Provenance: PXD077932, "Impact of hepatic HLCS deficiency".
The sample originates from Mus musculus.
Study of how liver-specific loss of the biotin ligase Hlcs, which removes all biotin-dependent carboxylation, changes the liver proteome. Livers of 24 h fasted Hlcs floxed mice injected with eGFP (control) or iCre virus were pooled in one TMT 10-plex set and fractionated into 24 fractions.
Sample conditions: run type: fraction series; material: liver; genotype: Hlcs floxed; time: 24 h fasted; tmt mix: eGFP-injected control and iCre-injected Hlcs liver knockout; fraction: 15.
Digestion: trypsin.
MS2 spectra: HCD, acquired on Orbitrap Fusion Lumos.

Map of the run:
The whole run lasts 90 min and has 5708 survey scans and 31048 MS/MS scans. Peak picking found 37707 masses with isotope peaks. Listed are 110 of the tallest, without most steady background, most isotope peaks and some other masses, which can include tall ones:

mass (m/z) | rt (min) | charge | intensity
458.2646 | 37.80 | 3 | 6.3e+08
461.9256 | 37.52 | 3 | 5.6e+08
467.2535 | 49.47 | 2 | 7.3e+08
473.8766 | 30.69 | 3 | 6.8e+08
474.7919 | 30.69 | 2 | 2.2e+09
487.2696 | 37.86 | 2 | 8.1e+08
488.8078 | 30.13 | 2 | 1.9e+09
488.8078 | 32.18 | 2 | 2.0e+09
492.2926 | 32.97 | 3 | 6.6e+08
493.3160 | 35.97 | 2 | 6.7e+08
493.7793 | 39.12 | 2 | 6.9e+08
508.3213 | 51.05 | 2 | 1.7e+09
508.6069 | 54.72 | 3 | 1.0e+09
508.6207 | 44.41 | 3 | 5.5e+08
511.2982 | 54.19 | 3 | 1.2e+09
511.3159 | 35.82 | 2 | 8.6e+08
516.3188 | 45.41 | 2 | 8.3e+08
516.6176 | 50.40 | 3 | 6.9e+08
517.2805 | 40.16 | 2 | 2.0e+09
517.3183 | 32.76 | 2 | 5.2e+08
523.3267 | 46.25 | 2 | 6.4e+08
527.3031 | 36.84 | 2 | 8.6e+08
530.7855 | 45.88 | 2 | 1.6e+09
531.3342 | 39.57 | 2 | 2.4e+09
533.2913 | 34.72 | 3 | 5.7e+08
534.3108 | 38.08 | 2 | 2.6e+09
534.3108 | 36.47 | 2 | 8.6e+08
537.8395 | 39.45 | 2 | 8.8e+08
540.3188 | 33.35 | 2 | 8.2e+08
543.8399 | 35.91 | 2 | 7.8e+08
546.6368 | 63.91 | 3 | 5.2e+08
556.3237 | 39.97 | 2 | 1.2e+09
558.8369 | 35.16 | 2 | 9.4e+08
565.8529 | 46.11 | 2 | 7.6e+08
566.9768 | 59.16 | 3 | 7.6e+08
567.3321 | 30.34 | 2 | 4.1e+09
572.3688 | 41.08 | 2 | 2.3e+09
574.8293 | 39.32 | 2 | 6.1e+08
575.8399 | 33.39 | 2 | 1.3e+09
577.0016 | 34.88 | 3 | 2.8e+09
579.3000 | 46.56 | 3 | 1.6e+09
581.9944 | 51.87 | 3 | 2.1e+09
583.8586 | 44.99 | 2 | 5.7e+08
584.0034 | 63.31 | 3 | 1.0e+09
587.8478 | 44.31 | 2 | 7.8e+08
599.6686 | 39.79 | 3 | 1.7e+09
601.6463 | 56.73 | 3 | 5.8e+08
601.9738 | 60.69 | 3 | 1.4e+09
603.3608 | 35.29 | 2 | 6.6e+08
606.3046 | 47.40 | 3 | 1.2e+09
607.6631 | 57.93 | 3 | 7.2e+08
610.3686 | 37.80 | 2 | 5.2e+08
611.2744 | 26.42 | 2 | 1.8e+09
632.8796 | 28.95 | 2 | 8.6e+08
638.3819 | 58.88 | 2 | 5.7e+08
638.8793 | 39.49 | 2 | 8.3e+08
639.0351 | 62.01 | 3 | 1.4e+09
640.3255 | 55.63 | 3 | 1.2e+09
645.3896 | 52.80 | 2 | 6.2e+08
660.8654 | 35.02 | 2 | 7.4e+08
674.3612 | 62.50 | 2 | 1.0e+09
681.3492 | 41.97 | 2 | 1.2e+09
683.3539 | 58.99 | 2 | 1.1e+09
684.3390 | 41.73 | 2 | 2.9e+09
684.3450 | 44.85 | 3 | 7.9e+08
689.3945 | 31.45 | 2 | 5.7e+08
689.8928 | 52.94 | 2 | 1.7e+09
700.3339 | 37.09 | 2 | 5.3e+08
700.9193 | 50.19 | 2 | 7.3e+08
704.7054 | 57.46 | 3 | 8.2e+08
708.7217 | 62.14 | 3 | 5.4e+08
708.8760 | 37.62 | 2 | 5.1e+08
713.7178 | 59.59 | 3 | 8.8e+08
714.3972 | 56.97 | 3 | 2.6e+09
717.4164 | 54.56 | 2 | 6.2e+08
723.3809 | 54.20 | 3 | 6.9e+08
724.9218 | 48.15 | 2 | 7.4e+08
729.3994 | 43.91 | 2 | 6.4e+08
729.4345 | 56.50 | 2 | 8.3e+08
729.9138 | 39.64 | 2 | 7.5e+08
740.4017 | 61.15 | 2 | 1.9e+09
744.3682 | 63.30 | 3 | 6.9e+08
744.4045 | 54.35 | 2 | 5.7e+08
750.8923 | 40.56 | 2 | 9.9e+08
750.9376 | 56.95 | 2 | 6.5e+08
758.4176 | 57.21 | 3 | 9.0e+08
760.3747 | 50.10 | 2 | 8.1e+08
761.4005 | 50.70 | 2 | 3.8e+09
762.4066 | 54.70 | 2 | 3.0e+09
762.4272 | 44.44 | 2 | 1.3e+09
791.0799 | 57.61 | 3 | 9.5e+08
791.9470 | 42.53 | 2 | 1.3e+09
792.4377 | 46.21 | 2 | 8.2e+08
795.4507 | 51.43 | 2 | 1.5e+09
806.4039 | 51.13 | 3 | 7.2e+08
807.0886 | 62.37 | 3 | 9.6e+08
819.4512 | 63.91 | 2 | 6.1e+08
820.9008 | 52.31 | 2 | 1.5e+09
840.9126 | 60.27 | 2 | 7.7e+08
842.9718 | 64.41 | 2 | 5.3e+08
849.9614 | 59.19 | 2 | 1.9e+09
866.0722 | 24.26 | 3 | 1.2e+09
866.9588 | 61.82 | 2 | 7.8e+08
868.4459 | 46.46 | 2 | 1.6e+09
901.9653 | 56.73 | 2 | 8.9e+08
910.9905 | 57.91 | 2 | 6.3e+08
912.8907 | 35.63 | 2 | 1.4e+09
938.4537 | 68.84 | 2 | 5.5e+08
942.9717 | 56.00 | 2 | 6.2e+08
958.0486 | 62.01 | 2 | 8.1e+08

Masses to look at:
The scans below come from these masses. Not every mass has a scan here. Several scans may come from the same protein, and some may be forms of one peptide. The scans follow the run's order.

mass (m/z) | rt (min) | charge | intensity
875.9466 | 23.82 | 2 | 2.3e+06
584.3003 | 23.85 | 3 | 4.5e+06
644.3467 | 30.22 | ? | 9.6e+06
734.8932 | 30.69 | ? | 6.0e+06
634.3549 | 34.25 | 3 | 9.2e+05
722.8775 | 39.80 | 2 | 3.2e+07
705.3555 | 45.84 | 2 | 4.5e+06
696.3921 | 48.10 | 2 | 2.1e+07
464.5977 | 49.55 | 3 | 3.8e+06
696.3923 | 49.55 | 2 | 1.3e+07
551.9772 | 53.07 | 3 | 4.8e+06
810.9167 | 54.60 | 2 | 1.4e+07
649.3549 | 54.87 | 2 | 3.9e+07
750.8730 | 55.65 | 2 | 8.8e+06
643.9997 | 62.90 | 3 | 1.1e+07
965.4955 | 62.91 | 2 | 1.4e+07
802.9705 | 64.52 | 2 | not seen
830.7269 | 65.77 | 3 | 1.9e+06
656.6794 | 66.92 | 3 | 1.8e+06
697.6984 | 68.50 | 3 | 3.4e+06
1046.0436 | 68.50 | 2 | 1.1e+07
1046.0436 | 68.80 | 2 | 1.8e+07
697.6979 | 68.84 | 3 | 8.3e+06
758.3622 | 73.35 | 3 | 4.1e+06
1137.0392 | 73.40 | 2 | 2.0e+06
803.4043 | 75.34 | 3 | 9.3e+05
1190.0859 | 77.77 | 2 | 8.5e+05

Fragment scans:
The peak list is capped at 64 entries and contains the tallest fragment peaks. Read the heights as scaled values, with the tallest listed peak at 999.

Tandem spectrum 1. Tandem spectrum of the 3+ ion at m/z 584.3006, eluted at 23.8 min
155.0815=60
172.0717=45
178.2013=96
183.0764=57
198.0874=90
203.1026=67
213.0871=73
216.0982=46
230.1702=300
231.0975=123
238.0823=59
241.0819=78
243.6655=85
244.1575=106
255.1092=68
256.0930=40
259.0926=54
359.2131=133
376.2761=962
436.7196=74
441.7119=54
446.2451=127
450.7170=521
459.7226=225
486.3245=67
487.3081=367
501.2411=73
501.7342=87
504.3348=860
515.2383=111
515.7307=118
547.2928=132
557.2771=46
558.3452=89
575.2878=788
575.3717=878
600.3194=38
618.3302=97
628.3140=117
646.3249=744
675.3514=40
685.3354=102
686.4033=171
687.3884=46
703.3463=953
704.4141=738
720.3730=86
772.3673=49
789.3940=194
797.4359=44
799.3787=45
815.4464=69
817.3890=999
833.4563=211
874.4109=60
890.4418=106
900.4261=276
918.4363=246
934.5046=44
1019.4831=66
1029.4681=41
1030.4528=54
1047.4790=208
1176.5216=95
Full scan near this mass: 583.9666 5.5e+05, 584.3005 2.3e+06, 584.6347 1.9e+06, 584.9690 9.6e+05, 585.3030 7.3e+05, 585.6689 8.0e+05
Ion assignments:
y1: 376.2761
y2: 504.3348
y3: 575.3717
y4: 704.4141
y5: 833.4563
y6: 934.5046
b1: 359.2131
b2: 446.2451
b3: 575.2878
b4: 646.3249
b5: 703.3463
b6: 817.3890
b7: 918.4363
b8: 1047.4790
b9: 1176.5216
y2-18: 486.3245
y2-17: 487.3081
y2-17(2+): 244.1575
y3-17: 558.3452
y4-18: 686.4033
y4-17: 687.3884
y5-18: 815.4464
b3-18: 557.2771
b4-18: 628.3140
b5-18: 685.3354
b6-18: 799.3787
b7-18: 900.4261
b8-18: 1029.4681
b8-17: 1030.4528
a3: 547.2928
a4: 618.3302
a5: 675.3514
a6: 789.3940
a7: 890.4418
a8: 1019.4831
int(GN): 172.0717
int(NT-18): 198.0874
int(TE-28): 203.1026
int(TE-18): 213.0871
int(NT): 216.0982
int(TE): 231.0975
int(EE-18): 241.0819
int(EE): 259.0926
intact tag: 230.1702
Leading candidate: [+229.1629]-ESEAGNTEEAQK[+229.1629] (high)
Source protein: Protein FAM114A2 (Fam114a2, Q8VE88)

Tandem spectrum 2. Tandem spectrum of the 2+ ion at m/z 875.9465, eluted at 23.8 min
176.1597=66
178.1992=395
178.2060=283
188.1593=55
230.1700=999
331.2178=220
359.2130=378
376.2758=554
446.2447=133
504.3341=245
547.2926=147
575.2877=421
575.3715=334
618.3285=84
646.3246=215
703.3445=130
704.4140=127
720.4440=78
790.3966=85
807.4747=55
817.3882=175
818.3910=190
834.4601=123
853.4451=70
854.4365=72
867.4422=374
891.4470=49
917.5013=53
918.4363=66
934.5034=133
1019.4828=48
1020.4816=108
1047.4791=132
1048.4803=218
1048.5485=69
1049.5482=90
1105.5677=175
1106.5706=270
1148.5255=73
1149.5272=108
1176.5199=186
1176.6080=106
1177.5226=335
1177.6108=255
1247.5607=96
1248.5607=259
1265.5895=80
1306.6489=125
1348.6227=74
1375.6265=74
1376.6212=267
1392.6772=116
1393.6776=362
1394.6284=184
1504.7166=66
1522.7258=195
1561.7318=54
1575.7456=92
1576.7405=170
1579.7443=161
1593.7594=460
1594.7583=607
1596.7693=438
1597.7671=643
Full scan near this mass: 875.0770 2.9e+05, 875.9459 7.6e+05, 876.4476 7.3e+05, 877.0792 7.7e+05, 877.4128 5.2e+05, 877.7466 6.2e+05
Same neutral mass as scan 1, at another charge and at about the same time. Recurring here: that scan's b7, b8, b9, y1, y2, y3, y4 and y6.
Ion assignments:
y1: 376.2758
y2: 504.3341
y3: 575.3715
y4: 704.4140
y6: 934.5034
y7: 1048.5485
y8: 1105.5677
y9: 1176.6080
y11: 1392.6772
b1: 359.2130
b2: 446.2447
b3: 575.2877
b4: 646.3246
b5: 703.3445
b6: 817.3882
b7: 918.4363
b8: 1047.4791
b9: 1176.5199
b10: 1247.5607
b11: 1375.6265
a1: 331.2178
a3: 547.2926
a4: 618.3285
a8: 1019.4828
a9: 1148.5255
intact tag: 230.1700
y7 isotope: 1049.5482
Leading candidate: [+229.1629]-ESEAGNTEEAQK[+229.1629] (high)
Source protein: Protein FAM114A2 (Fam114a2, Q8VE88)

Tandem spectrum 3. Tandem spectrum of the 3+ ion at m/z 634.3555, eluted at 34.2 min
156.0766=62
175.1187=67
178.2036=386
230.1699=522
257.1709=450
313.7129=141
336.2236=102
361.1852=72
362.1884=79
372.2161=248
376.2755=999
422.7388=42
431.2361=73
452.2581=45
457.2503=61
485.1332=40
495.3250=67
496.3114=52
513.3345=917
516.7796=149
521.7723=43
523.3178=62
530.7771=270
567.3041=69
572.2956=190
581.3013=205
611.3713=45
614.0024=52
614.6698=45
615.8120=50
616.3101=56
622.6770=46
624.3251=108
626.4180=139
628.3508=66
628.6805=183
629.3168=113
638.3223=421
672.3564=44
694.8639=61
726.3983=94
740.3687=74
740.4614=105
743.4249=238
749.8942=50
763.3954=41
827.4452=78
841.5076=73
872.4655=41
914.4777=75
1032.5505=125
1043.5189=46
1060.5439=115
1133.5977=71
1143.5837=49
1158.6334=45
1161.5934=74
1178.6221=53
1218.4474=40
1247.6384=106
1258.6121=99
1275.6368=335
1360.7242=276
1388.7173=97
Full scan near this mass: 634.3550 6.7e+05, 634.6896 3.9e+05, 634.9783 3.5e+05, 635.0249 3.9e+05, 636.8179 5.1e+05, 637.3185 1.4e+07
Ion assignments:
y1: 376.2755
y2: 513.3345
y2(2+): 257.1709
y3: 626.4180
y3(2+): 313.7129
y4: 740.4614
y5: 841.5076
y8: 1158.6334
b4: 743.4249
b4(2+): 372.2161
b5(2+): 422.7388
b7: 1060.5439
b7(2+): 530.7771
b8: 1161.5934
b8(2+): 581.3013
b9: 1275.6368
b9(2+): 638.3223
b10: 1388.7173
b10(2+): 694.8639
b11(2+): 763.3954
y2-18: 495.3250
y2-17: 496.3114
b3-17: 611.3713
b4-17: 726.3983
b5-17: 827.4452
b6-17: 914.4777
b6-18(2+): 457.2503
b7-17: 1043.5189
b7-18(2+): 521.7723
b8-18: 1143.5837
b8-18(2+): 572.2956
b9-17: 1258.6121
b9-18(2+): 629.3168
a7: 1032.5505
a8: 1133.5977
a9: 1247.6384
a10: 1360.7242
precursor-18(3+): 628.3508
precursor-17(3+): 628.6805
intact tag: 230.1699
Leading candidate: [+229.1629]-RLEDTSETNLHK[+229.1629] (high)
Source protein: Ubiquinol-cytochrome c reductase complex assembly factor 5 (Uqcc5, Q8C1Q6)

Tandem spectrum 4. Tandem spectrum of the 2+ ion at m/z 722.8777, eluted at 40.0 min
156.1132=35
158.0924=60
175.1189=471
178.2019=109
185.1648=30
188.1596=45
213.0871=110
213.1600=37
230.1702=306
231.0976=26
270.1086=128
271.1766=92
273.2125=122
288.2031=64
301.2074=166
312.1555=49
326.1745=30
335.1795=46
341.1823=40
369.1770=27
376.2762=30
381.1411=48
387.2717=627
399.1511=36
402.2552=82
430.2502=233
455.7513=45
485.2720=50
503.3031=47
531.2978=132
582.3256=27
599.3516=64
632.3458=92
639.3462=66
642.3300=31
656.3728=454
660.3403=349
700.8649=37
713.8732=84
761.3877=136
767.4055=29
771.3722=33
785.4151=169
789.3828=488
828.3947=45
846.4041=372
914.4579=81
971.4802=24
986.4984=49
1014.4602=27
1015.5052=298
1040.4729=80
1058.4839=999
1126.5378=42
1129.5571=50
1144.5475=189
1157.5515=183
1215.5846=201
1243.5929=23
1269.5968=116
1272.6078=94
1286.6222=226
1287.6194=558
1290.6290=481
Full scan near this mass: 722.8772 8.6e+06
Ion assignments:
y1: 175.1189
y2: 288.2031
y3: 387.2717
y5: 599.3516
y6: 656.3728
y7: 785.4151
y8: 914.4579
y9: 1015.5052
y10: 1144.5475
b1: 301.2074
b2: 430.2502
b3: 531.2978
b4: 660.3403
b5: 789.3828
b6: 846.4041
b8: 1058.4839
b9: 1157.5515
y1-17: 158.0924
y2-17: 271.1766
y4-17: 485.2720
y5-17: 582.3256
y6-17: 639.3462
y7-18: 767.4055
y10-18: 1126.5378
b4-18: 642.3300
b5-18: 771.3722
b6-18: 828.3947
b8-18: 1040.4729
a1: 273.2125
a2: 402.2552
a3: 503.3031
a4: 632.3458
a5: 761.3877
a9: 1129.5571
precursor-18(2+): 713.8732
int(VL-28): 185.1648
int(PD): 213.0871
int(VL): 213.1600
int(ET): 231.0976
int(GPD): 270.1086
int(PDV): 312.1555
int(GPDV): 369.1770
int(EGPD): 399.1511
intact tag: 230.1702
Leading candidate: [+229.1629]-AETEEGPDVLR (high)
Source protein: Protein transport protein Sec23A (Sec23a, Q01405)

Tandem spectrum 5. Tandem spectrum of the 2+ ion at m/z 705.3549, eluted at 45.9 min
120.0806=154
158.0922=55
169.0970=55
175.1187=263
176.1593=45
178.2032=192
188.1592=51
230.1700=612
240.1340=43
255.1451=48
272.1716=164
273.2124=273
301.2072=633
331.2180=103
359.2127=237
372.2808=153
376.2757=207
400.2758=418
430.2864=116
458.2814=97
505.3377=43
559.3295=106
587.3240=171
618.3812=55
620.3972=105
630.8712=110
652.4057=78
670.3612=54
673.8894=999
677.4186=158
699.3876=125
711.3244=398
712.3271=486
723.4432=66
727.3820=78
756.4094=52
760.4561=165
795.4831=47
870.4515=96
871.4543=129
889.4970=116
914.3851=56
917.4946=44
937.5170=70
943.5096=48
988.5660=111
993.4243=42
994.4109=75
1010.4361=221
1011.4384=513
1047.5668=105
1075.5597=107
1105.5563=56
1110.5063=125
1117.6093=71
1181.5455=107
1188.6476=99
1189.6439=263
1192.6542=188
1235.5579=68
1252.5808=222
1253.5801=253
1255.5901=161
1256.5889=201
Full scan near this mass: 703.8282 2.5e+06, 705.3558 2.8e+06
Ion assignments:
y1: 175.1187
y6: 711.3244
y9: 1010.4361
b1: 301.2072
b2: 400.2758
b5: 699.3876
b6: 756.4094
b7: 870.4515
y1-17: 158.0922
a1: 273.2124
a2: 372.2808
imm. F: 120.0806
intact tag: 230.1700
Leading candidate: [+229.1629]-AVPSDGNFSMR (high)
Source protein: Aromatic-L-amino-acid decarboxylase (Ddc, O88533)

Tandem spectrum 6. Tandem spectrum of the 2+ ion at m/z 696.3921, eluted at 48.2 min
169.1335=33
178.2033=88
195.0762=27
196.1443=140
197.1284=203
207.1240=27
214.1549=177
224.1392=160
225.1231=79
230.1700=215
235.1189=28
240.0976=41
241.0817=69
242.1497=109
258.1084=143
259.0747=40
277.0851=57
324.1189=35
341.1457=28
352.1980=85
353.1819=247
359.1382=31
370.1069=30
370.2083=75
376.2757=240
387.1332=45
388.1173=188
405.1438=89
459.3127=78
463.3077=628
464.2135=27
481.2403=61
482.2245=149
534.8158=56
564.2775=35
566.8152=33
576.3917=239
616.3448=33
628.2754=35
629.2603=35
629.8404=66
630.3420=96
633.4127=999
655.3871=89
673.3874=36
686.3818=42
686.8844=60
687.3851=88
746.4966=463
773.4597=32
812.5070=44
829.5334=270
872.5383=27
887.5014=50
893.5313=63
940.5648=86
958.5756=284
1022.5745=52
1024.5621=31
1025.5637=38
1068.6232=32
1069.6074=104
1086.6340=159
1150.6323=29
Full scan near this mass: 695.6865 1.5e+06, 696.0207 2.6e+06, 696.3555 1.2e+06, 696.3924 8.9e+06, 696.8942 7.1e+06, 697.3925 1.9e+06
Ion assignments:
y1: 376.2757
y2: 463.3077
y3: 576.3917
y4: 633.4127
y5: 746.4966
y6: 893.5313
y7: 1022.5745
y8: 1150.6323
b2: 242.1497
b3: 370.2083
y6-64: 829.5334
y7-64: 958.5756
y8-64: 1086.6340
y8-18(2+): 566.8152
b2-18: 224.1392
b2-17: 225.1231
b3-18: 352.1980
b3-17: 353.1819
b4-18: 481.2403
b4-17: 482.2245
b5-18: 628.2754
b5-17: 629.2603
a2: 214.1549
precursor-18(2+): 687.3851
int(QE-18): 240.0976
int(QE): 258.1084
int(EM[+15.9949]-18): 259.0747
int(EM[+15.9949]): 277.0851
int(QEM[+15.9949]-18): 387.1332
int(QEM[+15.9949]): 405.1438
intact tag: 230.1700
Leading candidate: QLQEM[+15.9949]LGLSK[+229.1629] (high)
Source protein: Protein transport protein Sec23A (Sec23a, Q01405)

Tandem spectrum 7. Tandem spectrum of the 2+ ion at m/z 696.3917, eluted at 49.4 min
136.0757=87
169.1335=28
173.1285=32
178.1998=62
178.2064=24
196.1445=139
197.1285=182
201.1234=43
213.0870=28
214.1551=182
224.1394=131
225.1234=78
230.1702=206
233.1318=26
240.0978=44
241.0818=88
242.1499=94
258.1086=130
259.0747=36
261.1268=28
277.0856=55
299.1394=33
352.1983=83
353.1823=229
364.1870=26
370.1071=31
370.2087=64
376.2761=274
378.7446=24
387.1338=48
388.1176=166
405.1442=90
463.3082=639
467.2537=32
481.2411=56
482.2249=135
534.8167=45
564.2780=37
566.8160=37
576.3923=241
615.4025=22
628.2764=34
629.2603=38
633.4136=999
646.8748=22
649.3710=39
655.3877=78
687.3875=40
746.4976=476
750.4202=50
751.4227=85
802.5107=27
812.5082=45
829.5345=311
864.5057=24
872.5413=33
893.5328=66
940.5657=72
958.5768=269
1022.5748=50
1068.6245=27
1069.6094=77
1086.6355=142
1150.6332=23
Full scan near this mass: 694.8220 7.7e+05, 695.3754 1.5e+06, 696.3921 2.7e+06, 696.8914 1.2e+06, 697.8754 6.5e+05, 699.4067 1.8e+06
The same precursor as scan 6. Shared peaks include scan 6's y1, y2, y3, y4, y5, y6, y7 and y8.
Ion assignments:
y1: 376.2761
y2: 463.3082
y3: 576.3923
y4: 633.4136
y5: 746.4976
y6: 893.5328
y7: 1022.5748
y8: 1150.6332
b2: 242.1499
b3: 370.2087
y4-18: 615.4025
y6-64: 829.5345
y7-64: 958.5768
y8-64: 1086.6355
y8-18(2+): 566.8160
b2-18: 224.1394
b2-17: 225.1234
b3-18: 352.1983
b3-17: 353.1823
b4-18: 481.2411
b4-17: 482.2249
b5-18: 628.2764
b5-17: 629.2603
a2: 214.1551
precursor-18(2+): 687.3875
int(LS-28): 173.1285
int(LS): 201.1234
int(M[+15.9949]L-28): 233.1318
int(QE-18): 240.0978
int(QE): 258.1086
int(EM[+15.9949]-18): 259.0747
int(M[+15.9949]L): 261.1268
int(EM[+15.9949]): 277.0856
int(QEM[+15.9949]-18): 387.1338
int(QEM[+15.9949]): 405.1442
intact tag: 230.1702
Leading candidate: QLQEM[+15.9949]LGLSK[+229.1629] (high)
Source protein: Protein transport protein Sec23A (Sec23a, Q01405)

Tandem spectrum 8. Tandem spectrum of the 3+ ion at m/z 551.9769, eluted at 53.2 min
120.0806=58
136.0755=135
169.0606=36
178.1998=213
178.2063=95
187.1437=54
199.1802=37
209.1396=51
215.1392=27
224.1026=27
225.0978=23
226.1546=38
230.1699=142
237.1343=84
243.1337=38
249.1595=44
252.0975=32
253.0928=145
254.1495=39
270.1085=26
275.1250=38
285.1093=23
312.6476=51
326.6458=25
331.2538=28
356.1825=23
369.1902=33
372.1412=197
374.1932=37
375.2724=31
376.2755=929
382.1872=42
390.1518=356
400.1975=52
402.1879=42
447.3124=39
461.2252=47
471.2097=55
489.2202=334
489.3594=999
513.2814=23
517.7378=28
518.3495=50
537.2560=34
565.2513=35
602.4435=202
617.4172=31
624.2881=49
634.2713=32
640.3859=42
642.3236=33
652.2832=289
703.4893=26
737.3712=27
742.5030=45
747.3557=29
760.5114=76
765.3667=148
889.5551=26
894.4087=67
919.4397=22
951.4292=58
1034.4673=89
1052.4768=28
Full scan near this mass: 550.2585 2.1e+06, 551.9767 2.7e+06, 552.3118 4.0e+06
Ion assignments: -
Leading candidate: no reliable match

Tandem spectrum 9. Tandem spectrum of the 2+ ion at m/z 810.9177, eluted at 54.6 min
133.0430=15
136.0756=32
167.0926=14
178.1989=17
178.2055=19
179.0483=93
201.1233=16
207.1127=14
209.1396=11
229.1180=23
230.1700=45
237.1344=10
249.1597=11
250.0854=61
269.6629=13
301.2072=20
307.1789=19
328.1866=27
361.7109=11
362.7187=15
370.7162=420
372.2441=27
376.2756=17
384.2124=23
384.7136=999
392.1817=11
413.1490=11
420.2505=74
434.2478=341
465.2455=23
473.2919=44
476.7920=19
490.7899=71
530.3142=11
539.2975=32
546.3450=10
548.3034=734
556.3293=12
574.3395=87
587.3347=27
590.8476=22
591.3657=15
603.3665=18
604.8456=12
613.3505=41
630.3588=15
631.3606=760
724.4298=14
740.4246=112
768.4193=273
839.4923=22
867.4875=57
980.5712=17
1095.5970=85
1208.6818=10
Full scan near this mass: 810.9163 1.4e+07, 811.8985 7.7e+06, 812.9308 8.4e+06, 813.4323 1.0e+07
Ion assignments:
y1: 179.0483
y2: 250.0854
y3: 413.1490
b1: 301.2072
b2: 372.2441
b3: 473.2919
b4: 574.3395
b5: 631.3606
b6: 768.4193
b6(2+): 384.7136
b7: 867.4875
b7(2+): 434.2478
b8: 980.5712
b8(2+): 490.7899
b9: 1095.5970
b9(2+): 548.3034
b10: 1208.6818
b10(2+): 604.8456
b4-18: 556.3293
b5-18: 613.3505
b9-18(2+): 539.2975
a4: 546.3450
a5: 603.3665
a6: 740.4246
a7: 839.4923
int(ID-28): 201.1233
int(HV-28): 209.1396
int(ID): 229.1180
int(HV): 237.1344
int(VID): 328.1866
int(DIY): 392.1817
int(HVID): 465.2455
imm. C(cam): 133.0430
imm. Y: 136.0756
intact tag: 230.1700
Leading candidate: [+229.1629]-AATTGHVIDIYAC[+57.0215] (high)
Source protein: Protein transport protein Sec23A (Sec23a, Q01405)

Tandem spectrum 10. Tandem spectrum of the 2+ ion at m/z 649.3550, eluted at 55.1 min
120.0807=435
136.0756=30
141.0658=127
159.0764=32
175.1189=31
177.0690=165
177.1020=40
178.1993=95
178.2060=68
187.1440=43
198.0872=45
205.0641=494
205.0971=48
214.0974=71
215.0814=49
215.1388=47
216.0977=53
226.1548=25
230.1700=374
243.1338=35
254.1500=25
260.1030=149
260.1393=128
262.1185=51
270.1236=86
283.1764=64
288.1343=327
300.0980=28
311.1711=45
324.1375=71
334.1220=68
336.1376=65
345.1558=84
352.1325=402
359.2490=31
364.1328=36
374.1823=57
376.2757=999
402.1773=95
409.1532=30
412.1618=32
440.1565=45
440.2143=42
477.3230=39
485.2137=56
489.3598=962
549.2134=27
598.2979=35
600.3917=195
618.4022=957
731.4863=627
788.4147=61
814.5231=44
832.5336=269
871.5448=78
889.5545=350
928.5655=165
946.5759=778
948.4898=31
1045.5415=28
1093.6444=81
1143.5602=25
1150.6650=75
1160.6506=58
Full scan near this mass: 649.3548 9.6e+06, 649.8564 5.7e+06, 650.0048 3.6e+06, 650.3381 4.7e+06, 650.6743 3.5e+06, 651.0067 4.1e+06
Ion assignments:
y1: 376.2757
y2: 489.3598
y3: 618.4022
y4: 731.4863
y5: 832.5336
y6: 889.5545
y7: 946.5759
y8: 1093.6444
y9: 1150.6650
b2: 205.0641
b3: 352.1325
b4: 409.1532
y1-17: 359.2490
y3-18: 600.3917
y5-18: 814.5231
y6-18: 871.5448
y7-18: 928.5655
b2-64: 141.0658
b3-64: 288.1343
b3-18: 334.1220
b4-64: 345.1558
b5-64: 402.1773
b6-18: 549.2134
a2: 177.0690
a3: 324.1375
int(GT): 159.0764
int(GF-28): 177.1020
int(TL-28): 187.1440
int(GGT-18): 198.0872
int(GF): 205.0971
int(TL): 215.1388
int(GGT): 216.0977
int(LE): 243.1338
int(GFG): 262.1185
imm. F: 120.0807
intact tag: 230.1700
Leading candidate: M[+15.9949]GFGGTLEIK[+229.1629] (high)
Source protein: Protein transport protein Sec23A (Sec23a, Q01405)

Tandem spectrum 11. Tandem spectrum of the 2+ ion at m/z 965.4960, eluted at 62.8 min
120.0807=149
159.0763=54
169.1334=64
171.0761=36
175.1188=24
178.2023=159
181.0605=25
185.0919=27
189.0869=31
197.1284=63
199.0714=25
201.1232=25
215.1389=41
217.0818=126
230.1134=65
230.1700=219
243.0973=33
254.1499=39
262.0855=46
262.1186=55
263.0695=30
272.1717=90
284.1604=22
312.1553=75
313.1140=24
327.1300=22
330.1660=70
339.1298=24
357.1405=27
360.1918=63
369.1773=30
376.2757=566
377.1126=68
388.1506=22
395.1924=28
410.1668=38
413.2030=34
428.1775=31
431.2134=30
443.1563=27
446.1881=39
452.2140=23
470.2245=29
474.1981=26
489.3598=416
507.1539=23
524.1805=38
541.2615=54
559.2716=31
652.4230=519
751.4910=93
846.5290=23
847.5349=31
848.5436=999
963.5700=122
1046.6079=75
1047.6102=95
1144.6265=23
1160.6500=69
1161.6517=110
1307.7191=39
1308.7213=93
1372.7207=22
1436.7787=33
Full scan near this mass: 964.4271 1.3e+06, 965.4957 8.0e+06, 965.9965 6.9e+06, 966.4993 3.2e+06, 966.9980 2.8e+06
Ion assignments:
y1: 376.2757
y2: 489.3598
y3: 652.4230
y4: 751.4910
y5: 848.5436
y6: 963.5700
b2: 217.0818
b3: 330.1660
b4: 431.2134
b6: 559.2716
y7-64: 1046.6079
y8-64: 1160.6500
y9-64: 1307.7191
b2-18: 199.0714
b3-18: 312.1553
b4-18: 413.2030
b5-18: 470.2245
b6-18: 541.2615
a2: 189.0869
int(TG): 159.0763
int(PV-28): 169.1334
int(PV): 197.1284
int(LT): 215.1389
int(TGA): 230.1134
int(NM[+15.9949]): 262.0855
int(FN): 262.1186
int(M[+15.9949]D): 263.0695
int(PVY): 360.1918
int(NM[+15.9949]D): 377.1126
int(FNM[+15.9949]D): 524.1805
imm. F: 120.0807
intact tag: 230.1700
y7-64 isotope: 1047.6102
Leading candidate: TDLTGAFNM[+15.9949]DPVYLK[+229.1629] (high)
Source protein: Aromatic-L-amino-acid decarboxylase (Ddc, O88533)

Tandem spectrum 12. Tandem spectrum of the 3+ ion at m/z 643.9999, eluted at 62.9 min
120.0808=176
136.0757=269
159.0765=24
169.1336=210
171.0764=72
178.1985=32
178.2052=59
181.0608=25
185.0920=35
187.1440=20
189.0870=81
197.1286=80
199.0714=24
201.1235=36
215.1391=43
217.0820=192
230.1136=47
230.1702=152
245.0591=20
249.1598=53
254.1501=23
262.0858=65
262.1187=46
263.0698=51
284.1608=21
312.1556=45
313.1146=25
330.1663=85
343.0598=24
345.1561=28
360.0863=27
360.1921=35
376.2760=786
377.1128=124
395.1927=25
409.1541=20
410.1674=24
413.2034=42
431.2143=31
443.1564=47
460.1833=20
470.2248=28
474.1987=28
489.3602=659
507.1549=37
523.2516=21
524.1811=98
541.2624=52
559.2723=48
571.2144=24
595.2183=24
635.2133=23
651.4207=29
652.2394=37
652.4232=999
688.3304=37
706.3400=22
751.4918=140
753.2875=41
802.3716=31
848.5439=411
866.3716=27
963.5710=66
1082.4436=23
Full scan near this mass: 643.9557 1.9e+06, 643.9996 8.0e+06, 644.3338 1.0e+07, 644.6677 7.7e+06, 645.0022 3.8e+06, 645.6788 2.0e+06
The same neutral mass as scan 11, at another charge and at about the same time. The peaks in common include that scan's b4, b6, y1, y2, y3, y4, y5 and y6.
Ion assignments:
y1: 376.2760
y2: 489.3602
y3: 652.4232
y4: 751.4918
y5: 848.5439
y6: 963.5710
b2: 217.0820
b3: 330.1663
b4: 431.2143
b6: 559.2723
b7: 706.3400
b10: 1082.4436
b2-18: 199.0714
b3-18: 312.1556
b4-18: 413.2034
b5-18: 470.2248
b6-18: 541.2624
b7-18: 688.3304
b8-18: 802.3716
a2: 189.0870
int(TG): 159.0765
int(PV-28): 169.1336
int(LT-28): 187.1440
int(PV): 197.1286
int(LT): 215.1391
int(TGA): 230.1136
int(NM[+15.9949]): 262.0858
int(FN): 262.1187
int(M[+15.9949]D): 263.0698
int(PVY): 360.1921
int(NM[+15.9949]D): 377.1128
int(FNM[+15.9949]): 409.1541
int(FNM[+15.9949]D): 524.1811
imm. F: 120.0808
imm. Y: 136.0757
intact tag: 230.1702
Leading candidate: TDLTGAFNM[+15.9949]DPVYLK[+229.1629] (high)
Source protein: Aromatic-L-amino-acid decarboxylase (Ddc, O88533)

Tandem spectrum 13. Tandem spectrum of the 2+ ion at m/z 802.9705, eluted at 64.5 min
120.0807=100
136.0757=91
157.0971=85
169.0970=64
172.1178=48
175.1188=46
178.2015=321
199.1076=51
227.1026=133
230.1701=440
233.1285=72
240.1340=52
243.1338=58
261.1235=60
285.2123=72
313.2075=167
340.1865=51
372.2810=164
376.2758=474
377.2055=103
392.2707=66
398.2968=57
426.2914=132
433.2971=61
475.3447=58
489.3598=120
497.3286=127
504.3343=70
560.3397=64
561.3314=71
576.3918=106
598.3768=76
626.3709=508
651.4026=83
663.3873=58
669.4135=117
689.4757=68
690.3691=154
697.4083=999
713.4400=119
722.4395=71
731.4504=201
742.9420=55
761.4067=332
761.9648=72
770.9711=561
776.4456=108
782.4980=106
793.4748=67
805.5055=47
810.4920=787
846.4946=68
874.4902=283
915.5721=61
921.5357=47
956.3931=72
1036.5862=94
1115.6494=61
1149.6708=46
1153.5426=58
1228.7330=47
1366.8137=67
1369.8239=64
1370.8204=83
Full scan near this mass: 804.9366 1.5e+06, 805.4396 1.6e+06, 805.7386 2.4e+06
Ion assignments:
y1: 376.2758
y2: 489.3598
y4: 731.4504
y6: 915.5721
y8: 1115.6494
y9: 1228.7330
b1: 377.2055
b3: 561.3314
b4: 690.3691
b5: 761.4067
b6: 874.4902
y4-18: 713.4400
b2-64: 426.2914
b3-64: 497.3286
b4-64: 626.3709
b5-64: 697.4083
b6-64: 810.4920
a6: 846.4946
precursor-64(2+): 770.9711
intact tag: 230.1701
Leading candidate: [+229.1629]-M[+15.9949]IAEAIP[+15.9949]ELK[+229.1629] (medium)
Source protein: Malate dehydrogenase, mitochondrial (Mdh2, P08249), if the peptide is right

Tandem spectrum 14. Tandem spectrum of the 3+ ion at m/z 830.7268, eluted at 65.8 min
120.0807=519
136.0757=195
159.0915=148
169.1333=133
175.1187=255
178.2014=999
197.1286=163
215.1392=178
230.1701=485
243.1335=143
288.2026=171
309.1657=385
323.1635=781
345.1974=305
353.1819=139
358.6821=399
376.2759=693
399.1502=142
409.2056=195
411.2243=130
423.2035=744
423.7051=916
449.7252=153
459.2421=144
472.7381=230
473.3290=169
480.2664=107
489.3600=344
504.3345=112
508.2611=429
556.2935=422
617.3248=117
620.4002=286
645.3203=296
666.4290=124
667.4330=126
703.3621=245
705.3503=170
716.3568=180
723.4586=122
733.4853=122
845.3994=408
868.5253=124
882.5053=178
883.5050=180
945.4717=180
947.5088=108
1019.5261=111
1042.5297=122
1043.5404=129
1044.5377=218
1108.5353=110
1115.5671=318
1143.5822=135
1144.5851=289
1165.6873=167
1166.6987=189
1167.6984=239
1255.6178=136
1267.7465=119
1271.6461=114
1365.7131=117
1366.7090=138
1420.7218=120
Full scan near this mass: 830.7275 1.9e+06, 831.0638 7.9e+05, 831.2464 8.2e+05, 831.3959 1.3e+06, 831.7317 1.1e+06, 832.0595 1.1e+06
Ion assignments:
y1: 175.1187
y2: 288.2026
b1: 345.1974
b2: 508.2611
b3: 645.3203
b3(2+): 323.1635
b4: 716.3568
b4(2+): 358.6821
b5: 845.3994
b5(2+): 423.2035
b6(2+): 472.7381
a2: 480.2664
a3: 617.3248
imm. F: 120.0807
imm. Y: 136.0757
intact tag: 230.1701
Leading candidate: [+229.1629]-DYHAEVFQTC[+57.0215]SEVM[+15.9949]M[+15.9949]LIR (fairly high)
Source protein: Enoyl-CoA hydratase domain-containing protein 3, mitochondrial (Echdc3, Q9D7J9)
Likely co-fragmented peptide: [+229.1629]-NPDFHGYDSDPVVDVWNMR (3+, m/z 831.39): b3 556.2935, b4 703.3621, y5 705.3503, y9 1115.5671

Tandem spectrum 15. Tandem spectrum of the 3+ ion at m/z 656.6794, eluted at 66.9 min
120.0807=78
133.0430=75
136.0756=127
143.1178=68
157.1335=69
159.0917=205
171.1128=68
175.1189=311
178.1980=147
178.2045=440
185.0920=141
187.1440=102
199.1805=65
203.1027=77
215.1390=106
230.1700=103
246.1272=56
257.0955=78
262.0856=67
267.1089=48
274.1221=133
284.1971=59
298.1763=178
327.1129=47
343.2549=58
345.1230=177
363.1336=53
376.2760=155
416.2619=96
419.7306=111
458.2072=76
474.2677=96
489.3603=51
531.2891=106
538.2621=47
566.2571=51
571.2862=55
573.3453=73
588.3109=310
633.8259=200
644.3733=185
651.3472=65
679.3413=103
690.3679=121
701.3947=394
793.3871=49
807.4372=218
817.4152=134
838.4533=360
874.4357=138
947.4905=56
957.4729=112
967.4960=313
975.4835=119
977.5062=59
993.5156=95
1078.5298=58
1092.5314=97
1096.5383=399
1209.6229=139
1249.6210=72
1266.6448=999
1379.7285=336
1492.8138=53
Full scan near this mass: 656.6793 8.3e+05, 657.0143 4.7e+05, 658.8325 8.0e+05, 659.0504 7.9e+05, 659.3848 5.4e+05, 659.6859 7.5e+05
Ion assignments:
y1: 175.1189
y3: 416.2619
y4: 531.2891
y5: 644.3733
y6: 807.4372
y7: 993.5156
b1: 343.2549
b3: 573.3453
b5: 817.4152
b6: 874.4357
b7: 975.4835
b7-18: 957.4729
a7: 947.4905
imm. Y: 136.0756
imm. W: 159.0917
intact tag: 230.1700
Leading candidate: [+229.1629]-LTEEN[+0.9840]GTWYLDQIR (fairly high)
Source protein: Arylamine N-acetyltransferase 2 (Nat2, P50295) (or a close relative)

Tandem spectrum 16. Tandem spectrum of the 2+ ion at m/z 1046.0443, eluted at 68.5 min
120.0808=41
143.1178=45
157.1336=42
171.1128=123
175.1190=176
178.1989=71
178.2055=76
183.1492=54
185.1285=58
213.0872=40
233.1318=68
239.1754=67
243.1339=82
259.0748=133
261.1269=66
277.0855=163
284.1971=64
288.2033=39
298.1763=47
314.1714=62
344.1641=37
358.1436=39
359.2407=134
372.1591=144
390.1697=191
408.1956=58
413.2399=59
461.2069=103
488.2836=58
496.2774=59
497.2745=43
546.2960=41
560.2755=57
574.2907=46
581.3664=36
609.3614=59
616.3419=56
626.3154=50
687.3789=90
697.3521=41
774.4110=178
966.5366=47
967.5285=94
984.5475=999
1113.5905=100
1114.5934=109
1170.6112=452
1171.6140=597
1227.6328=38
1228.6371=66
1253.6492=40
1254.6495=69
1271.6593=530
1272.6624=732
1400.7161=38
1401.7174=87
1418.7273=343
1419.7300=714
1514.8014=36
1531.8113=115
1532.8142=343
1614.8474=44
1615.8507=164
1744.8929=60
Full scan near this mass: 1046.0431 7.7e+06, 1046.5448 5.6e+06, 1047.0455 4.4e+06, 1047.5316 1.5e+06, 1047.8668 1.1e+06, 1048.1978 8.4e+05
Ion assignments:
y1: 175.1190
y2: 288.2033
y3: 359.2407
y4: 488.2836
y5: 616.3419
y6: 687.3789
y7: 774.4110
y9: 984.5475
y10: 1113.5905
y11: 1170.6112
y12: 1271.6593
y13: 1418.7273
y14: 1531.8113
b2: 171.1128
b3: 284.1971
b4: 413.2399
b5: 560.2755
y9-18: 966.5366
y9-17: 967.5285
y12-18: 1253.6492
y13-18: 1400.7161
y15-64: 1614.8474
b5-64: 496.2774
b6-64: 609.3614
a2: 143.1178
int(AL-28): 157.1336
int(AL): 185.1285
int(M[+15.9949]L-28): 233.1318
int(LE): 243.1339
int(EM[+15.9949]-18): 259.0748
int(M[+15.9949]L): 261.1269
int(EM[+15.9949]): 277.0855
int(PIS): 298.1763
int(ALE): 314.1714
int(LEM[+15.9949]-18): 372.1591
int(LEM[+15.9949]): 390.1697
int(M[+15.9949]LF): 408.1956
int(ALEM[+15.9949]): 461.2069
int(PISAQ): 497.2745
int(PISAQE): 626.3154
imm. F: 120.0808
y10 isotope: 1114.5934
y11 isotope: 1171.6140
y12 isotope: 1272.6624
Leading candidate: VALEM[+15.9949]LFTGEPISAQEALR (high)
Source protein: Enoyl-CoA hydratase domain-containing protein 3, mitochondrial (Echdc3, Q9D7J9)

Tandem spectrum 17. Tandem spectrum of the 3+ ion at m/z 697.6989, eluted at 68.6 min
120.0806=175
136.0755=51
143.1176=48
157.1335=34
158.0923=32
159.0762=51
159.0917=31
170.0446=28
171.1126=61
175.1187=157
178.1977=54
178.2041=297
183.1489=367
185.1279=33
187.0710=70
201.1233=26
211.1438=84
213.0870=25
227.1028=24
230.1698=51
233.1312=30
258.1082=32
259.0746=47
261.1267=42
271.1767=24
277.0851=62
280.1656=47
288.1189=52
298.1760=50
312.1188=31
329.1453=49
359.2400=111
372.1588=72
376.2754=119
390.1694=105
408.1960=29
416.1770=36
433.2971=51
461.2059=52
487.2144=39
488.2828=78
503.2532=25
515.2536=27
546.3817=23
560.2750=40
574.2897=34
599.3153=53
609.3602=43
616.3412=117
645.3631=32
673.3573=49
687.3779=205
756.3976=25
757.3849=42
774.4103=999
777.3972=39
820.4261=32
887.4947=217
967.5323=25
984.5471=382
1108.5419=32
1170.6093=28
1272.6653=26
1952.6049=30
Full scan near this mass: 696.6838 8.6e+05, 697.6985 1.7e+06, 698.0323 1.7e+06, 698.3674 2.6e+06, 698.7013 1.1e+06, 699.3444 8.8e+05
Same neutral mass as scan 16, at another charge and at about the same time. Shared peaks include scan 16's y1, y3, y4, y5, y6, y7, y9 and y11.
Ion assignments:
y1: 175.1187
y3: 359.2400
y4: 488.2828
y5: 616.3412
y6: 687.3779
y7: 774.4103
y8: 887.4947
y9: 984.5471
y11: 1170.6093
b2: 171.1126
b5: 560.2750
b6: 673.3573
b7: 820.4261
y1-17: 158.0923
y2-17: 271.1767
y5-17: 599.3153
y7-18: 756.3976
y7-17: 757.3849
b6-64: 609.3602
a2: 143.1176
a6: 645.3631
int(AL-28): 157.1335
int(TG): 159.0762
int(PI-28): 183.1489
int(AL): 185.1279
int(GE): 187.0710
int(IS): 201.1233
int(PI): 211.1438
int(EP): 227.1028
int(M[+15.9949]L-28): 233.1312
int(QE): 258.1082
int(EM[+15.9949]-18): 259.0746
int(M[+15.9949]L): 261.1267
int(EM[+15.9949]): 277.0851
int(PIS-18): 280.1656
int(TGE): 288.1189
int(PIS): 298.1760
int(AQE): 329.1453
int(LEM[+15.9949]-18): 372.1588
int(LEM[+15.9949]): 390.1694
int(M[+15.9949]LF): 408.1960
int(SAQE): 416.1770
int(ALEM[+15.9949]): 461.2059
int(LEM[+15.9949]L): 503.2532
imm. F: 120.0806
Leading candidate: VALEM[+15.9949]LFTGEPISAQEALR (high)
Source protein: Enoyl-CoA hydratase domain-containing protein 3, mitochondrial (Echdc3, Q9D7J9)

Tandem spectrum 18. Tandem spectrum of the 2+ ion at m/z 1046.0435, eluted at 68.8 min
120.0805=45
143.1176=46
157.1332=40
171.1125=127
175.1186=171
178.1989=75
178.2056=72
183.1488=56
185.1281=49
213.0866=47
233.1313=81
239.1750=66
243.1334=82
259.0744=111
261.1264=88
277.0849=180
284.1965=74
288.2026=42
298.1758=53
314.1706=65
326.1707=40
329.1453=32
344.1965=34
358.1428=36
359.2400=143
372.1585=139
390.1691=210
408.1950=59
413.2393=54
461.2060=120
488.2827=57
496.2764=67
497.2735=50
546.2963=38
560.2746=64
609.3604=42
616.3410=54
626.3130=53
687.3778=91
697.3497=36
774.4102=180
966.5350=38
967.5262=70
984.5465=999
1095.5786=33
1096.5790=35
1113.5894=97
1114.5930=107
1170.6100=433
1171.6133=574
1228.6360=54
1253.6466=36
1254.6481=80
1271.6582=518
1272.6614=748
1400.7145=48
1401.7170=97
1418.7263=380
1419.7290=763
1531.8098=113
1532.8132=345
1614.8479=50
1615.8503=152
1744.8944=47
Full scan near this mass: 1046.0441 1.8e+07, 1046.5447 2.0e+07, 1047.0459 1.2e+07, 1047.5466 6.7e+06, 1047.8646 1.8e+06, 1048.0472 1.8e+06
Same precursor as scan 16 and at about the same time. Shared peaks include scan 16's y6, y7, y9, y10, y11, y12, y13 and y14.
Ion assignments:
y1: 175.1186
y2: 288.2026
y3: 359.2400
y4: 488.2827
y5: 616.3410
y6: 687.3778
y7: 774.4102
y9: 984.5465
y10: 1113.5894
y11: 1170.6100
y12: 1271.6582
y13: 1418.7263
y14: 1531.8098
b2: 171.1125
b3: 284.1965
b4: 413.2393
b5: 560.2746
y9-18: 966.5350
y9-17: 967.5262
y10-18: 1095.5786
y12-18: 1253.6466
y13-18: 1400.7145
y15-64: 1614.8479
b5-64: 496.2764
b6-64: 609.3604
a2: 143.1176
int(AL-28): 157.1332
int(AL): 185.1281
int(M[+15.9949]L-28): 233.1313
int(LE): 243.1334
int(EM[+15.9949]-18): 259.0744
int(M[+15.9949]L): 261.1264
int(EM[+15.9949]): 277.0849
int(PIS): 298.1758
int(ALE): 314.1706
int(AQE): 329.1453
int(LEM[+15.9949]-18): 372.1585
int(LEM[+15.9949]): 390.1691
int(M[+15.9949]LF): 408.1950
int(ALEM[+15.9949]): 461.2060
int(PISAQ): 497.2735
int(PISAQE): 626.3130
imm. F: 120.0805
y10-18 isotope: 1096.5790
y10 isotope: 1114.5930
y11 isotope: 1171.6133
y12 isotope: 1272.6614
Leading candidate: VALEM[+15.9949]LFTGEPISAQEALR (high)
Source protein: Enoyl-CoA hydratase domain-containing protein 3, mitochondrial (Echdc3, Q9D7J9)

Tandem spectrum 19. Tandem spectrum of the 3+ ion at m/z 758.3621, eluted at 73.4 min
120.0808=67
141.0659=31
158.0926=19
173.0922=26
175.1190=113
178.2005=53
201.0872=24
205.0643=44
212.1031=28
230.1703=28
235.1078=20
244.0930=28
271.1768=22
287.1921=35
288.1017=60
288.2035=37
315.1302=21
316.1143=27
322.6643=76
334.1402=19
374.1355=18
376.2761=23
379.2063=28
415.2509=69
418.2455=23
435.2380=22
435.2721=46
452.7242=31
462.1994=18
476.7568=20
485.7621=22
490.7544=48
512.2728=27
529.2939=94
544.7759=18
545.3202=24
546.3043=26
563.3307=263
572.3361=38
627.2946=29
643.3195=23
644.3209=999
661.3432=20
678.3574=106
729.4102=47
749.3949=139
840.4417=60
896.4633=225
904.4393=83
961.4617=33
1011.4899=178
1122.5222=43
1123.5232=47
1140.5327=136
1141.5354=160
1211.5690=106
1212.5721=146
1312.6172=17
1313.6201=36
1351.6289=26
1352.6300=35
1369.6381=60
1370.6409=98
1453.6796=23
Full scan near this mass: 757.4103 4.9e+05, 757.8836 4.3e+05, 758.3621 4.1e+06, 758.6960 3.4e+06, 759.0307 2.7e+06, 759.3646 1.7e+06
Ion assignments:
y1: 175.1190
y2: 288.2035
y3: 435.2721
y4: 563.3307
y5: 678.3574
y6: 749.3949
y7: 896.4633
y8: 1011.4899
y9: 1140.5327
y10: 1211.5690
y11: 1312.6172
y12: 1369.6381
b1: 287.1921
b2: 415.2509
b3: 529.2939
b4: 644.3209
b6: 904.4393
b7: 961.4617
y1-17: 158.0926
y2-17: 271.1768
y3-17: 418.2455
y4-18: 545.3202
y4-17: 546.3043
y9-18: 1122.5222
y12-18: 1351.6289
b4-17: 627.2946
b6-64: 840.4417
b11-64: 1313.6201
int(TA): 173.0922
int(AE): 201.0872
int(M[+15.9949]G): 205.0643
int(DQ): 244.0930
int(ADQ): 315.1302
int(AED): 316.1143
int(DFA): 334.1402
int(FADQ): 462.1994
imm. F: 120.0808
intact tag: 230.1703
y9-18 isotope: 1123.5232
y9 isotope: 1141.5354
y10 isotope: 1212.5721
y12-18 isotope: 1352.6300
y12 isotope: 1370.6409
Leading candidate: [+229.1629]-GQNDLM[+15.9949]GTAEDFADQFLR (high)
Source protein: Surfeit locus protein 4 (Surf4, Q64310)

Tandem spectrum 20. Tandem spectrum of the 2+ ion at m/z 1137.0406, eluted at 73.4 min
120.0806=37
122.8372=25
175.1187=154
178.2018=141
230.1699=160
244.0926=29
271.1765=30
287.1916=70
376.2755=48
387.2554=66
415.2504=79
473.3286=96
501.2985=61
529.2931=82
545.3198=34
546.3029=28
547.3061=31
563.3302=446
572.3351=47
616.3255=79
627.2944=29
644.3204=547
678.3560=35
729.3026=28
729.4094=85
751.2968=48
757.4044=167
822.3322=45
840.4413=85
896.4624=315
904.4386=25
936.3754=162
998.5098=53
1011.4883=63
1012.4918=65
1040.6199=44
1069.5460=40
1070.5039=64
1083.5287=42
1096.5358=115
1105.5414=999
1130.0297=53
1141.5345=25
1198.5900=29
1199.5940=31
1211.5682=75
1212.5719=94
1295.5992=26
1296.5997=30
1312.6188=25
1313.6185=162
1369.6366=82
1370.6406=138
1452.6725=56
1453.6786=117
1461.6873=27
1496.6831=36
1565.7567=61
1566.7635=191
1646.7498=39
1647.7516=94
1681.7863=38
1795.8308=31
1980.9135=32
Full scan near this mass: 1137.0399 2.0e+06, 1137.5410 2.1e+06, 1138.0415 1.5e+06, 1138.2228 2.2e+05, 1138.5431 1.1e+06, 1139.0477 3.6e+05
The same neutral mass as scan 19, in a different charge state and at about the same time. Recurring here: scan 19's y1, y4, y5, y7, y8, y10, y11 and y12.
Ion assignments:
y1: 175.1187
y4: 563.3302
y5: 678.3560
y7: 896.4624
y8: 1011.4883
y10: 1211.5682
y11: 1312.6188
y12: 1369.6366
b1: 287.1916
b2: 415.2504
b3: 529.2931
b4: 644.3204
b5: 757.4044
b6: 904.4386
y2-17: 271.1765
y4-18: 545.3198
y4-17: 546.3029
y11-17: 1295.5992
y13-64: 1452.6725
y14-64: 1565.7567
b4-17: 627.2944
b6-64: 840.4413
b8-64: 998.5098
b9-64: 1069.5460
b10-64: 1198.5900
b11-64: 1313.6185
b14-64: 1646.7498
a2: 387.2554
a3: 501.2985
a4: 616.3255
a5: 729.4094
imm. F: 120.0806
intact tag: 230.1699
y8 isotope: 1012.4918
b10-64 isotope: 1199.5940
y10 isotope: 1212.5719
y11-17 isotope: 1296.5997
Leading candidate: [+229.1629]-GQNDLM[+15.9949]GTAEDFADQFLR (high)
Source protein: Surfeit locus protein 4 (Surf4, Q64310)

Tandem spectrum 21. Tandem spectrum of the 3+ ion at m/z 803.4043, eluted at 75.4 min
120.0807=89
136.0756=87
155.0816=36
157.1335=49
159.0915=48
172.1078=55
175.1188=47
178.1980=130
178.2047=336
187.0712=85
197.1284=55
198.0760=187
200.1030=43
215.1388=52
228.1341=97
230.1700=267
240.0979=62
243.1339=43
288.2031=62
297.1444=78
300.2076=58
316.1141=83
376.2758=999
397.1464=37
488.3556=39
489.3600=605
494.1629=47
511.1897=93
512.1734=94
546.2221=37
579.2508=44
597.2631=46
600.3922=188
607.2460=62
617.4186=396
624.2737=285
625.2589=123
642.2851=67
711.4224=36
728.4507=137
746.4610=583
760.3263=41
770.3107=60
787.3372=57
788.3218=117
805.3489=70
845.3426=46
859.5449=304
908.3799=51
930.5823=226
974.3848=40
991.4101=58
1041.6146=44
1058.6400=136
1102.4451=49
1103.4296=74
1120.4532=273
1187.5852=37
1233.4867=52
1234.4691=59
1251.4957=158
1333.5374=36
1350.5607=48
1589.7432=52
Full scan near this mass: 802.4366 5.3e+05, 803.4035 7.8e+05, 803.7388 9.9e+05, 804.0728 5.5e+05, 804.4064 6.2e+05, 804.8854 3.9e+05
Ion assignments:
y1: 376.2758
y2: 489.3600
y3: 617.4186
y4: 746.4610
y5: 859.5449
y6: 930.5823
y7: 1058.6400
b2: 187.0712
b7: 642.2851
b8: 805.3489
b10: 991.4101
b11: 1120.4532
b12: 1251.4957
b13: 1350.5607
y3-17: 600.3922
y4-18: 728.4507
y7-17: 1041.6146
b5-18: 397.1464
b6-18: 511.1897
b6-17: 512.1734
b7-18: 624.2737
b7-17: 625.2589
b8-18: 787.3372
b8-17: 788.3218
b9-17: 845.3426
b10-17: 974.3848
b11-18: 1102.4451
b11-17: 1103.4296
b12-18: 1233.4867
b12-17: 1234.4691
b13-17: 1333.5374
int(QA-28): 172.1078
int(QA): 200.1030
int(LE-28): 215.1388
int(NL): 228.1341
int(LE): 243.1339
int(GEE): 316.1141
imm. Y: 136.0756
intact tag: 230.1700
Leading candidate: EGGGNNLYGEEMVQALEQLK[+229.1629] (high)
Source protein: Glutathione synthetase (Gss, P51855)

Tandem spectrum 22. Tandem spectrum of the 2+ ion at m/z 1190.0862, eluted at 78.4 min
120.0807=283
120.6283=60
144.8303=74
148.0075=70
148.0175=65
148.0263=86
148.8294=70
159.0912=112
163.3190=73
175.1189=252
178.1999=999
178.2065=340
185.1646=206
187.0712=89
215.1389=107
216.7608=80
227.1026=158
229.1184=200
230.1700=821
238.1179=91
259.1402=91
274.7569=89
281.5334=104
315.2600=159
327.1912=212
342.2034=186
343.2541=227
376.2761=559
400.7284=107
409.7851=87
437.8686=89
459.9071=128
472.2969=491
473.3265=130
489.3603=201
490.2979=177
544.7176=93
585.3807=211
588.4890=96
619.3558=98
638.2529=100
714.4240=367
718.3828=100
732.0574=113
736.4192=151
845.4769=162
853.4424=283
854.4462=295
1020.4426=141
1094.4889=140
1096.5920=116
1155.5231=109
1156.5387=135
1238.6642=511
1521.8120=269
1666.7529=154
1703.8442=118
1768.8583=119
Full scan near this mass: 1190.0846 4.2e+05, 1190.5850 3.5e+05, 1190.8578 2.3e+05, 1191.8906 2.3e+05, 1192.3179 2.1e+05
Ion assignments: -
Leading candidate: unidentified

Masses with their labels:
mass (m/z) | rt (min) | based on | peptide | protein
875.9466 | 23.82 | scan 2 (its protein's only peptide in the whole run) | [+229.1629]-ESEAGNTEEAQK[+229.1629] | Fam114a2 (rests on one peptide)
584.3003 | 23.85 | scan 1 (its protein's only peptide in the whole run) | [+229.1629]-ESEAGNTEEAQK[+229.1629] | Fam114a2 (rests on one peptide)
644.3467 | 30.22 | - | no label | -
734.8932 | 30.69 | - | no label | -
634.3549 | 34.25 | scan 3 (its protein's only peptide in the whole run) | [+229.1629]-RLEDTSETNLHK[+229.1629] | Uqcc5 (rests on one peptide)
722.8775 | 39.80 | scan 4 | [+229.1629]-AETEEGPDVLR | Sec23a
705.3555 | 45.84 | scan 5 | [+229.1629]-AVPSDGNFSMR | Ddc
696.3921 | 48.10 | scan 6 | QLQEM[+15.9949]LGLSK[+229.1629] | Sec23a
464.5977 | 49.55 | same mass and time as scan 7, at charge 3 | QLQEM[+15.9949]LGLSK[+229.1629] | Sec23a
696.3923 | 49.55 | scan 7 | QLQEM[+15.9949]LGLSK[+229.1629] | Sec23a
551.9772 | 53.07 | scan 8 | no label | -
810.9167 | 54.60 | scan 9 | [+229.1629]-AATTGHVIDIYAC[+57.0215] | Sec23a
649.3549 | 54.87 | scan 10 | M[+15.9949]GFGGTLEIK[+229.1629] | Sec23a
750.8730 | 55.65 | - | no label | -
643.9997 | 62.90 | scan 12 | TDLTGAFNM[+15.9949]DPVYLK[+229.1629] | Ddc
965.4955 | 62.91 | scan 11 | TDLTGAFNM[+15.9949]DPVYLK[+229.1629] | Ddc
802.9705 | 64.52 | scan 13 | [+229.1629]-M[+15.9949]IAEAIP[+15.9949]ELK[+229.1629] (uncertain) | Mdh2, if the peptide is right
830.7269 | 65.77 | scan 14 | [+229.1629]-DYHAEVFQTC[+57.0215]SEVM[+15.9949]M[+15.9949]LIR | Echdc3
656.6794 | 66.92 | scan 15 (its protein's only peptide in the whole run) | [+229.1629]-LTEEN[+0.9840]GTWYLDQIR | Nat2 (or a close relative) (rests on one peptide)
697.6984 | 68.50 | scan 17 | VALEM[+15.9949]LFTGEPISAQEALR | Echdc3
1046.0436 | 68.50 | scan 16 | VALEM[+15.9949]LFTGEPISAQEALR | Echdc3
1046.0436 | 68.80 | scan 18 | VALEM[+15.9949]LFTGEPISAQEALR | Echdc3
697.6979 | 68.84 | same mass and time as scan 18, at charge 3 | VALEM[+15.9949]LFTGEPISAQEALR | Echdc3
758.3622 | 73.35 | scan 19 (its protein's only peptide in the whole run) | [+229.1629]-GQNDLM[+15.9949]GTAEDFADQFLR | Surf4 (rests on one peptide)
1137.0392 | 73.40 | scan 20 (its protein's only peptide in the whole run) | [+229.1629]-GQNDLM[+15.9949]GTAEDFADQFLR | Surf4 (rests on one peptide)
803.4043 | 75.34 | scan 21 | EGGGNNLYGEEMVQALEQLK[+229.1629] | Gss
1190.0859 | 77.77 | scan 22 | no label | -

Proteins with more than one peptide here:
- Scans 4, 6, 7, 9 and 10: 4 peptides of Protein transport protein Sec23A (Sec23a, Q01405). These scans cover residues 199-208, 338-350, 400-409 and 534-544 of its 765 residues.
- Scans 5, 11 and 12: 2 peptides of Aromatic-L-amino-acid decarboxylase (Ddc, O88533). These scans cover residues 208-218 and 320-334 of its 480 residues.
- Scans 14, 16, 17 and 18: 2 peptides of Enoyl-CoA hydratase domain-containing protein 3, mitochondrial (Echdc3, Q9D7J9). These scans cover residues 119-136 and 198-216 of its 300 residues.